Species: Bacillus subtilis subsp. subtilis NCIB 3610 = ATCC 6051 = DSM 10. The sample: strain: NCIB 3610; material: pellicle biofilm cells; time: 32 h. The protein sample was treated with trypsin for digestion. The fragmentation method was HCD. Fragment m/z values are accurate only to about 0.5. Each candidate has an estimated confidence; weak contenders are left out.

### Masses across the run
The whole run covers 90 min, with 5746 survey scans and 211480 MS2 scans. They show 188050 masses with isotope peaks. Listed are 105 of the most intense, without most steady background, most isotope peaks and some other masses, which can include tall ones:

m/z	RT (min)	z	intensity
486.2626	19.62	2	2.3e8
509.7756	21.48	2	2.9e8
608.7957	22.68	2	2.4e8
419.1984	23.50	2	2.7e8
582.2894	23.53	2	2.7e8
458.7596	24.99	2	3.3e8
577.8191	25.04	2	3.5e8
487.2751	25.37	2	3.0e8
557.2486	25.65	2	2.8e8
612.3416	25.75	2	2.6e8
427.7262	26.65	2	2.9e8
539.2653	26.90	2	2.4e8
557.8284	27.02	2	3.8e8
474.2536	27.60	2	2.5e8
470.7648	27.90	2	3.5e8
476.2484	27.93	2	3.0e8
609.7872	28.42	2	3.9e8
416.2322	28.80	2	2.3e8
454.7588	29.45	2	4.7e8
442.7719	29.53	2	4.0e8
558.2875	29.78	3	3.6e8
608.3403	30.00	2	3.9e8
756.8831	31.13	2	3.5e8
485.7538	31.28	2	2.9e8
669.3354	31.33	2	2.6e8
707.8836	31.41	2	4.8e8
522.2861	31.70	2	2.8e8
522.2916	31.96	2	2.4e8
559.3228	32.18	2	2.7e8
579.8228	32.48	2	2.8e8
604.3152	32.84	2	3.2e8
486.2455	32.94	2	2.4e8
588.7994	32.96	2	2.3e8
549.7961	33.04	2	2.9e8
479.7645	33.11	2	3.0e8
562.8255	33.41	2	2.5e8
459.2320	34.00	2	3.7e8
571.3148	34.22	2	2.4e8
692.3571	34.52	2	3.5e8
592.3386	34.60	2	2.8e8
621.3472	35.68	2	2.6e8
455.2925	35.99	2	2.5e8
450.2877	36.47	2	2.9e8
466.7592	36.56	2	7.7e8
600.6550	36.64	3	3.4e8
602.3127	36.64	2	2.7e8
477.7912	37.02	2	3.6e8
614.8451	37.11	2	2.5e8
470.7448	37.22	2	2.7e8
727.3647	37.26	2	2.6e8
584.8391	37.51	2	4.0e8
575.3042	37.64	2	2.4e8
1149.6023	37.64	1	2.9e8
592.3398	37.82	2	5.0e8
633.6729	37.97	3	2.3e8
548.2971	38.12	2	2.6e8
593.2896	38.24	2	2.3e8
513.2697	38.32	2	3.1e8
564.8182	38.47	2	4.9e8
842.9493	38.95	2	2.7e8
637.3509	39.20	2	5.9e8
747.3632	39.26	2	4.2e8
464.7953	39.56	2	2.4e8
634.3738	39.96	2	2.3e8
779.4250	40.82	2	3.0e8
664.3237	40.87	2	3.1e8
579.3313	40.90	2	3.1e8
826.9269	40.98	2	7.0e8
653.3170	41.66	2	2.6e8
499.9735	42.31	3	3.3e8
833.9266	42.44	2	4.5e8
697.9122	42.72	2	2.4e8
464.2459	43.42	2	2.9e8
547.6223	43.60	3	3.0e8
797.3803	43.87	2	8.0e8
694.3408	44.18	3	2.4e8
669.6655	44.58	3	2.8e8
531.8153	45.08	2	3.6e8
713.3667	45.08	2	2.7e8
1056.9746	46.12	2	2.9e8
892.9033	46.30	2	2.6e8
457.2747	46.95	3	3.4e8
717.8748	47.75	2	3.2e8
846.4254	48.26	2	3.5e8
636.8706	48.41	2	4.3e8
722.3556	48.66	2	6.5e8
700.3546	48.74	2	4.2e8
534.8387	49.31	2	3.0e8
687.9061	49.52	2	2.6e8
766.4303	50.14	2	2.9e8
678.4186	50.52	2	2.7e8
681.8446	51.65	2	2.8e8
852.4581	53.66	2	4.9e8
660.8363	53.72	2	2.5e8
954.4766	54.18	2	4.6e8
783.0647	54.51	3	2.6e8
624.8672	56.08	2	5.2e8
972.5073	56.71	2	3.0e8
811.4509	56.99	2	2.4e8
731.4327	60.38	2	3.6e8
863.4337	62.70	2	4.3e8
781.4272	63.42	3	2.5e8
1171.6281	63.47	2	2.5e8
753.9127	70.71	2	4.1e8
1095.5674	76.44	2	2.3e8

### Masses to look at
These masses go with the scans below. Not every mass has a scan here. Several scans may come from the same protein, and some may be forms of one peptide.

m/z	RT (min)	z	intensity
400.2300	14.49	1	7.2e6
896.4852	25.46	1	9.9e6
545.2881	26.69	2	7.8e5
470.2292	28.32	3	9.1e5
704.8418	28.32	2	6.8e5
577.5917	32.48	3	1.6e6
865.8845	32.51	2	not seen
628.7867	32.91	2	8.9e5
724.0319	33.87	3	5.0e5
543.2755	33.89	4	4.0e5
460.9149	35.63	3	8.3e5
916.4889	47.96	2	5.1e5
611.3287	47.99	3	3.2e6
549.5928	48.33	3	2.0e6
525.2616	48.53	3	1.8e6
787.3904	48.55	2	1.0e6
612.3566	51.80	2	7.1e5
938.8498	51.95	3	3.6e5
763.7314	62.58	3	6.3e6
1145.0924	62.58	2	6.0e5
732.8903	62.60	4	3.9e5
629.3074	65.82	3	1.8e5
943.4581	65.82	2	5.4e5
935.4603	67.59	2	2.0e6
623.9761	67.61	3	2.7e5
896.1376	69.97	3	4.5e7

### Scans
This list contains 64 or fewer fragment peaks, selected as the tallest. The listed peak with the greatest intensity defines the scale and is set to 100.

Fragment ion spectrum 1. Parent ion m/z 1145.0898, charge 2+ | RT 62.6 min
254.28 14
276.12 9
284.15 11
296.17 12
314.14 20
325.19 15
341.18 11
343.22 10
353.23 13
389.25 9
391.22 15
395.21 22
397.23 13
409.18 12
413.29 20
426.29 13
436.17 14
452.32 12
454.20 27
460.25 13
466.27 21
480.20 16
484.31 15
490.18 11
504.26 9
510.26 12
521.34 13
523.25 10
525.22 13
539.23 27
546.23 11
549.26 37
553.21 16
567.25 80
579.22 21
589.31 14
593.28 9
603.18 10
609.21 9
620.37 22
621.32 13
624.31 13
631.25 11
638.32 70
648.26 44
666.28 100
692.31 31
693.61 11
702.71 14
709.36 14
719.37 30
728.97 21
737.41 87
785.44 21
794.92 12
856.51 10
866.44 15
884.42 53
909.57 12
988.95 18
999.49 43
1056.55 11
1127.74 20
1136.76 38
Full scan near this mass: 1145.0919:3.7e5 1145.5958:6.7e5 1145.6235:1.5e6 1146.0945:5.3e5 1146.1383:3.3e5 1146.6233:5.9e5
Fragment matches:
ion	m/z
b8-NH3	785.44
b3	314.14
y5	589.31
y4	460.25
b3-H2O	296.17
y2	276.12
y3	389.25
What it could be:
  ELASGSKEEEEITALIEALEK	90%

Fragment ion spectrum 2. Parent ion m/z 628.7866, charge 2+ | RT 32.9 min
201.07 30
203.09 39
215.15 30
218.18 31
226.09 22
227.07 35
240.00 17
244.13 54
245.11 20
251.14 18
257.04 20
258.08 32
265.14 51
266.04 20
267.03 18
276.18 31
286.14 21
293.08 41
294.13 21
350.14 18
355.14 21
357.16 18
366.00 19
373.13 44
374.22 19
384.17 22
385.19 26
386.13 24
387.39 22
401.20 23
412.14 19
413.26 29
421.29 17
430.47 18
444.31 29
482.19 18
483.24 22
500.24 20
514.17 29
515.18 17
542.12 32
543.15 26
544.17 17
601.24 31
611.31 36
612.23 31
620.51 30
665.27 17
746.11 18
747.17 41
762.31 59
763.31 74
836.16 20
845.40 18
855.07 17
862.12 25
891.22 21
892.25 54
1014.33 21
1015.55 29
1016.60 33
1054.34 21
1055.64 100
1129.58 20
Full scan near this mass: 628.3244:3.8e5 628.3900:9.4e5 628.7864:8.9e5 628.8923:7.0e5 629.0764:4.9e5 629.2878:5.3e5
Fragment matches:
ion	m/z
y7	762.31
b2	203.09
y2	218.18
y2-NH3	201.07
y9	1054.34
b3	366.00
b6-H2O	665.27
What it could be:
  AMYEGMNELAK	90%

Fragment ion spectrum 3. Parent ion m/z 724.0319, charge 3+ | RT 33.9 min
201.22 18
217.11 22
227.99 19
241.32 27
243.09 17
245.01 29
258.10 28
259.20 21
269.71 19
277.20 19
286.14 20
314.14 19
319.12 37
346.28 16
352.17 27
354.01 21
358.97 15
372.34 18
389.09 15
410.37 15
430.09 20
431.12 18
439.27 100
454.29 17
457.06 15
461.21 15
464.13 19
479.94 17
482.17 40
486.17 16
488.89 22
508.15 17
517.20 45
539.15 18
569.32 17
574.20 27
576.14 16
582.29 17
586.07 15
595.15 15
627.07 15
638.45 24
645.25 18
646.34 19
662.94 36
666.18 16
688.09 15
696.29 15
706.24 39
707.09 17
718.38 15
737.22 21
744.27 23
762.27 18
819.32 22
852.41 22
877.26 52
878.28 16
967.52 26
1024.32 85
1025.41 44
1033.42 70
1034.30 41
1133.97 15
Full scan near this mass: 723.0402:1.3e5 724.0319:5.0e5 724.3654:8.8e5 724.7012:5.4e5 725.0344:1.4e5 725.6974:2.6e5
Fragment matches:
ion	m/z
b8++	439.27
y10	1024.32
b10	1033.42
b8	877.26
b10++	517.20
y10 isotope	1025.41
b10 isotope	1034.30
y4	482.17
y3	319.12
b4++	245.01
b3	352.17
b11++	574.20
y9	967.52
y8	852.41
y7	737.22
y4-H2O	464.13
b6-H2O	645.25
b7	762.27
y11++	569.32
y6	666.18
b5	576.14
b8 isotope	878.28
y5	595.15
What it could be:
  TIHHSSVDVGIGDDAALYTAK	99%

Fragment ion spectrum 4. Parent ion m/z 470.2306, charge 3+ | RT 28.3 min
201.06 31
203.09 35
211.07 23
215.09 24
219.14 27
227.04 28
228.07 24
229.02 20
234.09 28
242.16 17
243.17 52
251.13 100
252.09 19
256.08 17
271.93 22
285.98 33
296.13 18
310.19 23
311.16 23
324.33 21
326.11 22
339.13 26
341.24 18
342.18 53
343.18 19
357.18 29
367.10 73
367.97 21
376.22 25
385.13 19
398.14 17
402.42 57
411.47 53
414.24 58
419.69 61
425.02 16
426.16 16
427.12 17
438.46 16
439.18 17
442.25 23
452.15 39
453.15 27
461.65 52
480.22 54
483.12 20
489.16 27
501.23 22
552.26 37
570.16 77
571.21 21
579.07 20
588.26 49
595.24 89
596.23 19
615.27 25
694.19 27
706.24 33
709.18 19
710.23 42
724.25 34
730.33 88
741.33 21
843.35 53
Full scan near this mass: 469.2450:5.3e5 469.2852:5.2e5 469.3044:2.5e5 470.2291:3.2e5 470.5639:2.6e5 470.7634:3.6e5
Fragment matches:
ion	m/z
b2	251.13
y5	595.24
y3	367.10
b3	414.24
y4	480.22
y7++	411.47
b5	588.26
y6	724.25
y2	310.19
b4	501.23
y3 isotope	367.97
y5 isotope	596.23
What it could be:
  LHYSSPEDIGYK	99%

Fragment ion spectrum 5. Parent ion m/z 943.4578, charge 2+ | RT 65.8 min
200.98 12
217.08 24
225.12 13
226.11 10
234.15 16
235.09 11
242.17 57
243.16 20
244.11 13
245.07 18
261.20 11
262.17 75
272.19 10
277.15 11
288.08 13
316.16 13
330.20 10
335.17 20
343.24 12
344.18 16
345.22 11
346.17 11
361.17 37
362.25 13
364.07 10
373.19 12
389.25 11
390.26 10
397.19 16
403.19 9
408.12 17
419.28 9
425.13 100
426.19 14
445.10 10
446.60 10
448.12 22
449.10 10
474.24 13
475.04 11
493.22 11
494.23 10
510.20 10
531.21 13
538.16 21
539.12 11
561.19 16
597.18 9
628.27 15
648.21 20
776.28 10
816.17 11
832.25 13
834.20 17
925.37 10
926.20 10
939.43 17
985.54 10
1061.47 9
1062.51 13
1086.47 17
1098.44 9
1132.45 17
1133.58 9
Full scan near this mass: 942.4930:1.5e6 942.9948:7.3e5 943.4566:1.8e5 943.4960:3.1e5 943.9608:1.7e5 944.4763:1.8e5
Fragment matches:
ion	m/z
b3	425.13
b2	262.17
y2-NH3	217.08
y4	448.12
b4	538.16
y6	648.21
y3	335.17
b2-NH3	245.07
b3-NH3	408.12
y9	1086.47
y8	939.43
y2	234.15
a3	397.19
y5	561.19
b3 isotope	426.19
y7	776.28
a4	510.20
What it could be:
  M[Oxidation]NYLFDFYQSLLTSK	99%

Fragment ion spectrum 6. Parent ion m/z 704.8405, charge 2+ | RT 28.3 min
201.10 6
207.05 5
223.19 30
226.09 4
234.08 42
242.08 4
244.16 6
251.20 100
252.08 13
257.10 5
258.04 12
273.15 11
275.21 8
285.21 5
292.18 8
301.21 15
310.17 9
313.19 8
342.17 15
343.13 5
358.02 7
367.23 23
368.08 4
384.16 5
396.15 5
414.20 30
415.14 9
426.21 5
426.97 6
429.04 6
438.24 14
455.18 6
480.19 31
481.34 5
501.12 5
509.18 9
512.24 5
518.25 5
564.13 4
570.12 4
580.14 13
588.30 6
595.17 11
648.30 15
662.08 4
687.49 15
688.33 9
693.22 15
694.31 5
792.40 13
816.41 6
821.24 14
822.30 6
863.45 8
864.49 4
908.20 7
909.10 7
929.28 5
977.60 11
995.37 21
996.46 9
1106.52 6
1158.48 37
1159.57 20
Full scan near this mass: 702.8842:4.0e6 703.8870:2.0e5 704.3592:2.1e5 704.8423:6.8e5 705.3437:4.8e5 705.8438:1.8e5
The same neutral mass as scan 4, in a different charge state and at about the same time. Shared peaks include that scan's b2, b3, b4, b5, y2, y3, y4 and y5.
Fragment matches:
ion	m/z
b2	251.20
y10	1158.48
y4	480.19
b3	414.20
a2	223.19
y3	367.23
y9	995.37
y10 isotope	1159.57
y11++	648.30
y7	821.24
y10++	580.14
y5	595.17
y9 isotope	996.46
b3 isotope	415.14
y2	310.17
y2-H2O	292.18
b5	588.30
y7 isotope	822.30
b4	501.12
y4 isotope	481.34
b8	929.28
b3-H2O	396.15
y3 isotope	368.08
b5-H2O	570.12
What it could be:
  LHYSSPEDIGYK	99%

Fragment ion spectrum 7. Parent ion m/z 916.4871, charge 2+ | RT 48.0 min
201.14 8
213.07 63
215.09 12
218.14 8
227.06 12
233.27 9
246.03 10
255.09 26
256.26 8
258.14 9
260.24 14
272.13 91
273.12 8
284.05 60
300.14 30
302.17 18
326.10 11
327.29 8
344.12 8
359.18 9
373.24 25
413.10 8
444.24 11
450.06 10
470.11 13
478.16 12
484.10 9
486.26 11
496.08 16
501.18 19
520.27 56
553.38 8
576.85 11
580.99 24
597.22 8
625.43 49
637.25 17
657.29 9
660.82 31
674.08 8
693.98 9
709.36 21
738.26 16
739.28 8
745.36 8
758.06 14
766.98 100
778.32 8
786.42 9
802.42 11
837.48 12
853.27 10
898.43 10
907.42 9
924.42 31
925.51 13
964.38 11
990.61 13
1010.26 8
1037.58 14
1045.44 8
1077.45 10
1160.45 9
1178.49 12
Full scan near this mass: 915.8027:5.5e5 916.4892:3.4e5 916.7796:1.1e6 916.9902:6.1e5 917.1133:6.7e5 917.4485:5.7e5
Fragment matches:
ion	m/z
y15++	766.98
a2	272.13
y12++	625.43
y9	924.42
y13++	660.82
b2	300.14
y3	373.24
y7	709.36
y2	260.24
y10	1037.58
y9 isotope	925.51
y8	837.48
y4	444.24
y11++	576.85
What it could be:
  WIPDAPDLSQGAHALLK	99%

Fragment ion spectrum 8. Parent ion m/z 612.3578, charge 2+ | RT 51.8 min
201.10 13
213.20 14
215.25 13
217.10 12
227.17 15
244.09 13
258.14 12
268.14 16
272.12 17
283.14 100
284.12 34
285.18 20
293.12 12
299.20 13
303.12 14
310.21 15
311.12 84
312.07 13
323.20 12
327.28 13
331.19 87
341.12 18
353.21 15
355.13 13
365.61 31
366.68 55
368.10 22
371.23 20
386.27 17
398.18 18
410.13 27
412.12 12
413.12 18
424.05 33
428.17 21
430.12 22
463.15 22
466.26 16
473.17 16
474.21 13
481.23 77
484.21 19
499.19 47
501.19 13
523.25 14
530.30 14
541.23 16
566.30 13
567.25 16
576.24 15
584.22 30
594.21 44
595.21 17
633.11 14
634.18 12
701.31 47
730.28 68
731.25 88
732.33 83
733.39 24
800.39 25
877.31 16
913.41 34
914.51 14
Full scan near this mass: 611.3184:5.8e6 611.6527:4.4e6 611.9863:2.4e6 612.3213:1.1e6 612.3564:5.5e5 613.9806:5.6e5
Fragment matches:
ion	m/z
a2	283.14
y3	331.19
b2	311.12
y7	701.31
y9	913.41
b3	424.05
y8	800.39
y4	430.12
y5-NH3	484.21
y4-NH3	413.12
b4	523.25
y9 isotope	914.51
y5	501.19
b2-H2O	293.12
y4-H2O	412.12
What it could be:
  FYLVSLAVPSK	99%

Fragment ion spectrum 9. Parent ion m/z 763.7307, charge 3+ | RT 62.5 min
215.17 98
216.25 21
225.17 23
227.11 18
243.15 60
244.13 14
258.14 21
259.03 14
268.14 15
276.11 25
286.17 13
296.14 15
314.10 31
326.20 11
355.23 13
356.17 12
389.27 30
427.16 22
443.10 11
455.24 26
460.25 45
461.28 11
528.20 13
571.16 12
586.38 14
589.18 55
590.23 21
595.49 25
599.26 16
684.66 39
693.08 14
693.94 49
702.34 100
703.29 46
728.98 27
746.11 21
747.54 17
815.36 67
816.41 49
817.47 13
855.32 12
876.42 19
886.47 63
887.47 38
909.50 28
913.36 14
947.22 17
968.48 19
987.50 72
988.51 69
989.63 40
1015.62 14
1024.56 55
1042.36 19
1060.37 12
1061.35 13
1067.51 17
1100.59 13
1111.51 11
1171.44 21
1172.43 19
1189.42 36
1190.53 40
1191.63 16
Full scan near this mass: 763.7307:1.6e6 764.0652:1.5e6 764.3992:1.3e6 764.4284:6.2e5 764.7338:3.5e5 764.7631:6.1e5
The same neutral mass as scan 1, in a different charge state and at about the same time. Recurring here: that scan's b3, y2, y3, y4 and y5.
Fragment matches:
ion	m/z
y6	702.34
a2	215.17
y9	987.50
y7	815.36
y8	886.47
b2	243.15
y5	589.18
y6 isotope	703.29
y4	460.25
y8 isotope	887.47
b11	1189.42
b3	314.10
y3	389.27
b14-H2O++	728.98
b11++	595.49
y2	276.11
y5 isotope	590.23
b11-H2O	1171.44
b11-H2O isotope	1172.43
b10-H2O	1042.36
b3-H2O	296.14
b9-H2O	913.36
b11-H2O++	586.38
y10	1100.59
a3	286.17
b10	1060.37
y4 isotope	461.28
What it could be:
  ELASGSKEEEEITALIEALEK	99%

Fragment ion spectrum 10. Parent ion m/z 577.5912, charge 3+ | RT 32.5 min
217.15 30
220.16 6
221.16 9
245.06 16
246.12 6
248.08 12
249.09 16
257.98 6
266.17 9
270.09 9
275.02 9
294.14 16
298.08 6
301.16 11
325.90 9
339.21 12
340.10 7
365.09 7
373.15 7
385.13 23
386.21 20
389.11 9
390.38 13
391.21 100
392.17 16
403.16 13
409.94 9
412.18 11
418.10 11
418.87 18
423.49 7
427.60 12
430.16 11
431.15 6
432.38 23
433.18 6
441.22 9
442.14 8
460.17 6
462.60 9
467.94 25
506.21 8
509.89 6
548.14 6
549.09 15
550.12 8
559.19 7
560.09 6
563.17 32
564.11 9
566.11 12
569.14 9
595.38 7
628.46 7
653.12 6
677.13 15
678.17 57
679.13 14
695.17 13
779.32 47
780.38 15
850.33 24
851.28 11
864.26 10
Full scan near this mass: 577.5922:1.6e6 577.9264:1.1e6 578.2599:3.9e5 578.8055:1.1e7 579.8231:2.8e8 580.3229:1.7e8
Fragment matches:
ion	m/z
y3	391.21
y6	678.17
y7	779.32
y5	563.17
y8	850.33
b3-H2O	385.13
y2	294.14
y3 isotope	392.17
b2-NH3	249.09
y7 isotope	780.38
y6 isotope	679.13
y7++ or b9+++	390.38
b5	695.17
b3	403.16
b2-H2O	248.08
b4	566.11
y8 isotope	851.28
b6-NH3	864.26
b2	266.17
b6++	441.22
y5 isotope	564.11
y4	506.21
y3-H2O	373.15
b4-H2O	548.14
What it could be:
  QHHYEWATDGDPFK	99%

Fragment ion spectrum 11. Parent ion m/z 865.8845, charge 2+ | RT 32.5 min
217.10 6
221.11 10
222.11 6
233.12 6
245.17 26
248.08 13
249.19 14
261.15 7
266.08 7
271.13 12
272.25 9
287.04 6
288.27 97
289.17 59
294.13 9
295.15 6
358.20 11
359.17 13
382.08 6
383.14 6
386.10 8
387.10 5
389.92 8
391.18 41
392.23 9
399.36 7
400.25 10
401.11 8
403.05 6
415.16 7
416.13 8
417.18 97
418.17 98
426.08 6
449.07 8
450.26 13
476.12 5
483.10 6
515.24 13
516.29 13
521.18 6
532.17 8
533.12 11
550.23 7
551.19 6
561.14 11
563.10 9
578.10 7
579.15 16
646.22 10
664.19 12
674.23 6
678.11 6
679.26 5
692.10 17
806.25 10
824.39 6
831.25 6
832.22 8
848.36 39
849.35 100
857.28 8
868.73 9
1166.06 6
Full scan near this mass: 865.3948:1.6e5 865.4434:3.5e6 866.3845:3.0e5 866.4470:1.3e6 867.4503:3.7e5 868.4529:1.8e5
The same neutral mass as scan 10, in a different charge state and at about the same time. Recurring here: scan 10's b2, b3, y2, y3 and y5.
Fragment matches:
ion	m/z
y3	391.18
b2-NH3	249.19
b2-H2O	248.08
y5	563.10
y2	294.13
y3 isotope	392.23
b3-NH3	386.10
b2	266.08
b3	403.05
What it could be:
  QHHYEWATDGDPFK	95%

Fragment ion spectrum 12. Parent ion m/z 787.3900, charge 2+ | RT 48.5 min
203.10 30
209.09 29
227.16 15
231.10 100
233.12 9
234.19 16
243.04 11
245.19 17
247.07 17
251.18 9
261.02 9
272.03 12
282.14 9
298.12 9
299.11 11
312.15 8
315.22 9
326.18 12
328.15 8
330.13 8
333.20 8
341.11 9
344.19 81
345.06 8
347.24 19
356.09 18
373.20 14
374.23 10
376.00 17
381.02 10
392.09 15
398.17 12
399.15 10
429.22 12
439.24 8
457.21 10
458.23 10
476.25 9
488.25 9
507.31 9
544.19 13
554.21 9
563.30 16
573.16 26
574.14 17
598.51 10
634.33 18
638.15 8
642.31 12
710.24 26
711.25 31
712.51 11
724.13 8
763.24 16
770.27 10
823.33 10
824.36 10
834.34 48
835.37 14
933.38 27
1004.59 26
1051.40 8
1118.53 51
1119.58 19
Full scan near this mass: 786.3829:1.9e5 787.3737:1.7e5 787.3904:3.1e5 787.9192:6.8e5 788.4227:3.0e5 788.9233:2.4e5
Fragment matches:
ion	m/z
y6	710.24
y5	573.16
y3-NH3 or y6++	356.09
b2	247.07
b3	376.00
y3	373.20
y2	272.03
y7	823.33
b5	638.15
y9	1051.40
What it could be:
  MDEFDLIHSITPR	90%

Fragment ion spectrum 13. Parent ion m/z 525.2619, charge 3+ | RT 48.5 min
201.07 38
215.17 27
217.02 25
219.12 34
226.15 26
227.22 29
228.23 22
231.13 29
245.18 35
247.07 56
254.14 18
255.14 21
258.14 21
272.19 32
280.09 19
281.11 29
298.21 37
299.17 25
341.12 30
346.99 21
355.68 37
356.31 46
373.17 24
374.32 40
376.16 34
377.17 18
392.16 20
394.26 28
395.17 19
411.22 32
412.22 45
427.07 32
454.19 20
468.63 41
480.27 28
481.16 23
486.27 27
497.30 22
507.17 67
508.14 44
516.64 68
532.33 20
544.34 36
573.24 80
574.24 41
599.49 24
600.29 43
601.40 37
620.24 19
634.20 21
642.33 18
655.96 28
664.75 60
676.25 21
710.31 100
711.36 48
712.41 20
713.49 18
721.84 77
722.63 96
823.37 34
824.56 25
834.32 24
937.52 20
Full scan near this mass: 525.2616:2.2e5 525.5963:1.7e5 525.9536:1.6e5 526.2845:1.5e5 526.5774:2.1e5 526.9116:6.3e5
The same neutral mass as scan 12, at another charge and at about the same time. Shared peaks include that scan's b2, y2, y3, y5, y6 and y7.
Fragment matches:
ion	m/z
y6	710.31
y5	573.24
y12++	721.84
y11++	664.75
b2	247.07
y6 isotope	711.36
y7++	412.22
y10++	600.29
y8++	468.63
y5 isotope	574.24
y6++	355.68
y7	823.37
b6++ or b3	376.16
y2	272.19
y4	486.27
y3	373.17
What it could be:
  MDEFDLIHSITPR	99%

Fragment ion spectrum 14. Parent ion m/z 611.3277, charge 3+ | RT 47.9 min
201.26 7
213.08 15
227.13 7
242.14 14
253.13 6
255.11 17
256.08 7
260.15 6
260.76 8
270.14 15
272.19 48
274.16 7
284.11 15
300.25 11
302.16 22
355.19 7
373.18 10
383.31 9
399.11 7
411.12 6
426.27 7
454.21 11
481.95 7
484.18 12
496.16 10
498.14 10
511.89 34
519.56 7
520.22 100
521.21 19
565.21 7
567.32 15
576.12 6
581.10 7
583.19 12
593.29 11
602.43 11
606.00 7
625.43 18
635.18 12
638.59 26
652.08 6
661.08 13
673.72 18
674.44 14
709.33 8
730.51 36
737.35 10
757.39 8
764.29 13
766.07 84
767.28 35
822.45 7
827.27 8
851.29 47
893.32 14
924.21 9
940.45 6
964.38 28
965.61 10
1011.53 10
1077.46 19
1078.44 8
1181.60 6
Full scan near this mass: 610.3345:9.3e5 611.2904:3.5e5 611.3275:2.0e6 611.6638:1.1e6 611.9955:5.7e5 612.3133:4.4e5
The same neutral mass as scan 7, at another charge and at about the same time. Shared peaks include that scan's b2, y2, y3, y7, y12++ and y13++.
Fragment matches:
ion	m/z
a2	272.19
b14++	730.51
y15+++	511.89
y12++	625.43
y2-H2O	242.14
y13++	661.08
a4	484.18
b5	583.19
b2	300.25
y3	373.18
b9++	498.14
y7	709.33
b5-H2O	565.21
y4-H2O	426.27
y10++	519.56
y2	260.15
What it could be:
  WIPDAPDLSQGAHALLK	99%

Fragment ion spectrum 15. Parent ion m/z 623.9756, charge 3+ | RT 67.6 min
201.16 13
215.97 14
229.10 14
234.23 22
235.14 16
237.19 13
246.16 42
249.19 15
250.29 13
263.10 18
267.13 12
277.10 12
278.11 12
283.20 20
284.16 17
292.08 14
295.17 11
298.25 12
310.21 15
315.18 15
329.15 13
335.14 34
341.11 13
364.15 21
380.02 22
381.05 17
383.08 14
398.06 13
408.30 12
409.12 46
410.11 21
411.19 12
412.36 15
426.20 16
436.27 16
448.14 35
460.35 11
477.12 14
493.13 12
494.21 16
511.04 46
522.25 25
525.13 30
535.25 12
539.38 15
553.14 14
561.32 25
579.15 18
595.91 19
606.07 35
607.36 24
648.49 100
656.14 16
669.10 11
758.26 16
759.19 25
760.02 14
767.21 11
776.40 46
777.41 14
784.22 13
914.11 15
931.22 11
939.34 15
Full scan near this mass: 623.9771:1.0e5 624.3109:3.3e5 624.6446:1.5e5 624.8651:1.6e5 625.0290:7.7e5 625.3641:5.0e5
Relative to scan 5, the neutral mass is about 16.00 Da lighter. The peaks in common include that scan's y2, y3, y4, y5, y6 and y7. Moved by the same mass: that scan's b2 to 246.16, b3 to 409.12, b4 to 522.25.
Fragment matches:
ion	m/z
y6	648.49
b3	409.12
y7	776.40
b2	246.16
y4	448.14
y3	335.14
b4	522.25
y5	561.32
y2	234.23
a4	494.21
y7 isotope	777.41
b6	784.22
What it could be:
  MNYLFDFYQSLLTSK	99%

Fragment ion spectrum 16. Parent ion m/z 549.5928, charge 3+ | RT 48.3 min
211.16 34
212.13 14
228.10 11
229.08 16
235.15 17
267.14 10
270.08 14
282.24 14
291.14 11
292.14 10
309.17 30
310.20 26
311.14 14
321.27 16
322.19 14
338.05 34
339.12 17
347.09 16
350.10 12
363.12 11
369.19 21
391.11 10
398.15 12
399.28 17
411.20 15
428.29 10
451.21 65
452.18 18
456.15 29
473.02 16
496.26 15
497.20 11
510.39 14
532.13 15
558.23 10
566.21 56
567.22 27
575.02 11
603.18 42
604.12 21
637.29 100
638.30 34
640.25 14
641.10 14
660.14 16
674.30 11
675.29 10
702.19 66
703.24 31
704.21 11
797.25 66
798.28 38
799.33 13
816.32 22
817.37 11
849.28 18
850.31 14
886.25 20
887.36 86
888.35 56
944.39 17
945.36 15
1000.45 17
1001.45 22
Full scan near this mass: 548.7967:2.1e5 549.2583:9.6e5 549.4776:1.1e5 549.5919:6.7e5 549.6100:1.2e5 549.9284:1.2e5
Fragment matches: no ion series assigned
What it could be: unknown

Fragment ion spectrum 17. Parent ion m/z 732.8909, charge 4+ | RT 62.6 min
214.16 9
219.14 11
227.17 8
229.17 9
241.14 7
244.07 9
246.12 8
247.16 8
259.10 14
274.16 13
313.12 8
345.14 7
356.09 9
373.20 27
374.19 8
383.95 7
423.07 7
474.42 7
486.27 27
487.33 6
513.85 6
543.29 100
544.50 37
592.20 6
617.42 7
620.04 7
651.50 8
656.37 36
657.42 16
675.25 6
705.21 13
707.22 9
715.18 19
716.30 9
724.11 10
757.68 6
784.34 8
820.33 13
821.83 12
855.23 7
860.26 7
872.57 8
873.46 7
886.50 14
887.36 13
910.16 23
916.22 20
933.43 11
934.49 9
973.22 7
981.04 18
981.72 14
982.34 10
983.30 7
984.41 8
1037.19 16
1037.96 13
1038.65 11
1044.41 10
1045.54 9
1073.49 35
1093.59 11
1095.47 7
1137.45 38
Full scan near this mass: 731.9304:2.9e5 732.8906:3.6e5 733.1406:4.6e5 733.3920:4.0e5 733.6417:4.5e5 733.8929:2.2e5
Fragment matches:
ion	m/z
y5	543.29
b19++	1137.45
y6	656.37
b18++	1073.49
y4	486.27
y3	373.20
b16++	981.04
y6 isotope	657.42
y15++	886.50
y2	274.16
y14++	821.83
b9	1044.41
b3	313.12
y3 isotope	374.19
y7	784.34
y4 isotope	487.33
What it could be:
  ALQDEEKDDIEEFRLELAQLGIVVR	99%

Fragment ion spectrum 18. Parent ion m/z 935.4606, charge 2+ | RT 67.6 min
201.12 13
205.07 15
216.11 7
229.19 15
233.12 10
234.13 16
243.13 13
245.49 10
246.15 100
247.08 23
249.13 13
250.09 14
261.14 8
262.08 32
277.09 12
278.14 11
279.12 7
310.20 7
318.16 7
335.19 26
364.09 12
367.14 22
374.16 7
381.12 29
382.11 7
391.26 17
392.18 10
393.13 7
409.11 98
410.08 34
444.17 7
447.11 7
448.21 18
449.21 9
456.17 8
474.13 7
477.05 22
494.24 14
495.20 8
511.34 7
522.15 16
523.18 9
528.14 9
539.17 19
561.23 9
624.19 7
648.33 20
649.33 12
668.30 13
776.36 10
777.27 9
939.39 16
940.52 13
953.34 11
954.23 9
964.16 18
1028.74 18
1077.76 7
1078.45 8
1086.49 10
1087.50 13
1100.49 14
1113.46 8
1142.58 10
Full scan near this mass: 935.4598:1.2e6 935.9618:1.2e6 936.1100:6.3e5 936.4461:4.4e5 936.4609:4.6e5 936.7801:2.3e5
The same neutral mass as scan 15, in a different charge state and at about the same time. The peaks in common include scan 15's b3, b4, y2, y3, y4, y5, y6 and y7.
Fragment matches:
ion	m/z
b2	246.15
b3	409.11
b3 isotope	410.08
a3	381.12
y3	335.19
y6	648.33
y4	448.21
b4	522.15
y2	234.13
y8	939.39
a4	494.24
y9	1086.49
y7	776.36
y5	561.23
y3-NH3	318.16
y2-H2O	216.11
What it could be:
  MNYLFDFYQSLLTSK	99%

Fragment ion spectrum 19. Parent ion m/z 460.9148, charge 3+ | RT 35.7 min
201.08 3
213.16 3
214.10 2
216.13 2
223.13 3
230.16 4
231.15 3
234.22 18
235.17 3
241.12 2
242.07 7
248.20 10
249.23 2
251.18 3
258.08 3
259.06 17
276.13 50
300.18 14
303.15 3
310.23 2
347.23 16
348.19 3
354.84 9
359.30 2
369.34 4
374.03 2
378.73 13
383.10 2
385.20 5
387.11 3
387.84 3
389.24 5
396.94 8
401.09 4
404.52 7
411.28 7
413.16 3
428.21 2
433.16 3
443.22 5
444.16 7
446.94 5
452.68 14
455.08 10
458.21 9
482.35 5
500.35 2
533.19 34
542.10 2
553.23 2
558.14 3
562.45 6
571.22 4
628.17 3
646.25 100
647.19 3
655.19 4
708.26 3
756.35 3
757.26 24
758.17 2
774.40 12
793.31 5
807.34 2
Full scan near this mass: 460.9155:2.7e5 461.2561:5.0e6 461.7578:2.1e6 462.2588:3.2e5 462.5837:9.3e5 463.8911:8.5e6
Fragment matches:
ion	m/z
y2	248.20
prec-H2O+++	455.08
y6++	354.84
y4	458.21
b7-H2O++	396.94
b2	258.08
What it could be:
  QEC[Carbamidomethyl]AALHLPITK	99%

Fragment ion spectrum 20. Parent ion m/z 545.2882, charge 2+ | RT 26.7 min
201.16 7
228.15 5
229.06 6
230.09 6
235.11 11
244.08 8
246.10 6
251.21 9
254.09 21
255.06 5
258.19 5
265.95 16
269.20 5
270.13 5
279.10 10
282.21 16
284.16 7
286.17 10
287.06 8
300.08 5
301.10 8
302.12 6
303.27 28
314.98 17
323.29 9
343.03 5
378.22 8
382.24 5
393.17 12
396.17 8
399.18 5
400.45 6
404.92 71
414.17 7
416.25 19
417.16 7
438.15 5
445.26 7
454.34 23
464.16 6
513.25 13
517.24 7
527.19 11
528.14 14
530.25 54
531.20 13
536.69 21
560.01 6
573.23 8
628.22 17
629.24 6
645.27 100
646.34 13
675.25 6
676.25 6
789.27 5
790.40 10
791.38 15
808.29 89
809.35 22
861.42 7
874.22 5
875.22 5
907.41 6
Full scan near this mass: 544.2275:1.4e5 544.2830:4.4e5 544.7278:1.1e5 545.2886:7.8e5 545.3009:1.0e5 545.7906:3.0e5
Fragment matches:
ion	m/z
y5	645.27
y6	808.29
y6++	404.92
y4	530.25
y2	303.27
y7++	454.34
y6 isotope	809.35
a3	254.09
y3	416.25
y5-NH3	628.22
y4++	265.95
b3	282.21
y6-NH3	791.38
y4-NH3	513.25
y5 isotope	646.34
y4 isotope	531.20
y2-NH3	286.17
y6-H2O	790.40
y5++	323.29
y7	907.41
y5-NH3 isotope	629.24
y3-NH3	399.18
What it could be:
  [Gln->pyro-Glu]-QAVYDNIKR	99%

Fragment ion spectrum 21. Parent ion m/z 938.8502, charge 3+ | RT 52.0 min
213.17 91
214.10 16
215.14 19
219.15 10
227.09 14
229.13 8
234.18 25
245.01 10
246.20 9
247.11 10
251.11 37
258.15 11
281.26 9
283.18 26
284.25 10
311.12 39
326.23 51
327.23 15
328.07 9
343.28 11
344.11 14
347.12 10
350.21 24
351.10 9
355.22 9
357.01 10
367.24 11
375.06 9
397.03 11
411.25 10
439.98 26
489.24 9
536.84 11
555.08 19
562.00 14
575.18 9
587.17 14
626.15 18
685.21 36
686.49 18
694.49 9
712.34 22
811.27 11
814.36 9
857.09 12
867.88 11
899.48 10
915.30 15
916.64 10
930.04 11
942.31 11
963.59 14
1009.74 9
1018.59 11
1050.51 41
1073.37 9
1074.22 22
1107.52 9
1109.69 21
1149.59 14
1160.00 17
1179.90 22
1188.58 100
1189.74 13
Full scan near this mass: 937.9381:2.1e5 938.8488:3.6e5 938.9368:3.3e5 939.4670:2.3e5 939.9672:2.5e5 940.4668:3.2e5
Fragment matches:
ion	m/z
y21++	1188.58
b2	213.17
b3	326.23
y6	685.21
y20++	1160.00
y16++	963.59
y2-H2O	258.15
y6++	343.28
y15++	899.48
y4	489.24
y3	375.06
What it could be:
  LVLLGTAGYELVREEIDEKPVNVEK selected as M+1	65%
  LVLLGTAGYELVREEIDEKPVN[Deamidated]VEK	25%
Either deamidation, or the instrument picked a heavier isotope.

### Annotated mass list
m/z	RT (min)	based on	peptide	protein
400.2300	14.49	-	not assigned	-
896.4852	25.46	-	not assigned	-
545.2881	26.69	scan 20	[Gln->pyro-Glu]-QAVYDNIKR	ylxM
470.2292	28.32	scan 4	LHYSSPEDIGYK	thiL
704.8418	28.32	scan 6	LHYSSPEDIGYK	thiL
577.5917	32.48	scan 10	QHHYEWATDGDPFK	yqeB
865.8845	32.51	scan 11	QHHYEWATDGDPFK	yqeB
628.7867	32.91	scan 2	AMYEGMNELAK	thiL
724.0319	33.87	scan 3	TIHHSSVDVGIGDDAALYTAK	thiL
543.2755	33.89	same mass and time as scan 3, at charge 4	TIHHSSVDVGIGDDAALYTAK	thiL
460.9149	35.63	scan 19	QEC[Carbamidomethyl]AALHLPITK	thiL
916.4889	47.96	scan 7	WIPDAPDLSQGAHALLK	yqeB
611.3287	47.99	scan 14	WIPDAPDLSQGAHALLK	yqeB
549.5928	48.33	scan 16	not assigned	-
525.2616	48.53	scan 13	MDEFDLIHSITPR	thiL
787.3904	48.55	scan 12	MDEFDLIHSITPR	thiL
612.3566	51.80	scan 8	FYLVSLAVPSK	thiL
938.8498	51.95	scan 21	LVLLGTAGYELVREEIDEKPVNVEK selected as M+1 (uncertain)	yqeB
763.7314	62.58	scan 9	ELASGSKEEEEITALIEALEK	ylxM
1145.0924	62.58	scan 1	ELASGSKEEEEITALIEALEK	ylxM
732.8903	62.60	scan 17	ALQDEEKDDIEEFRLELAQLGIVVR	yqeB
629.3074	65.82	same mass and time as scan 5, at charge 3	M[Oxidation]NYLFDFYQSLLTSK	ylxM
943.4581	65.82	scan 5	M[Oxidation]NYLFDFYQSLLTSK	ylxM
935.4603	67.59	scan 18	MNYLFDFYQSLLTSK	ylxM
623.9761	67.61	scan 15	MNYLFDFYQSLLTSK	ylxM
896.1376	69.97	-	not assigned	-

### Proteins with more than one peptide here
- Scans 1, 5, 9, 15, 18 and 20: 3 peptides of UPF0122 protein YlxM (ylxM, P37104). These scans cover residues 9-23, 50-58 and 88-108 of its 110 residues.
- Scans 2, 3, 4, 6, 8, 12, 13 and 19: 6 peptides of Thiamine-monophosphate kinase (thiL, O05514). These scans cover residues 1-34, 54-65, 83-93, 101-111 and 282-293 of its 325 residues.
- Scans 7, 10, 11, 14, 17 and 21: 4 peptides of Uncharacterized protein YqeB (yqeB, P54447). These scans cover residues 124-148, 152-165, 171-187 and 192-216 of its 240 residues.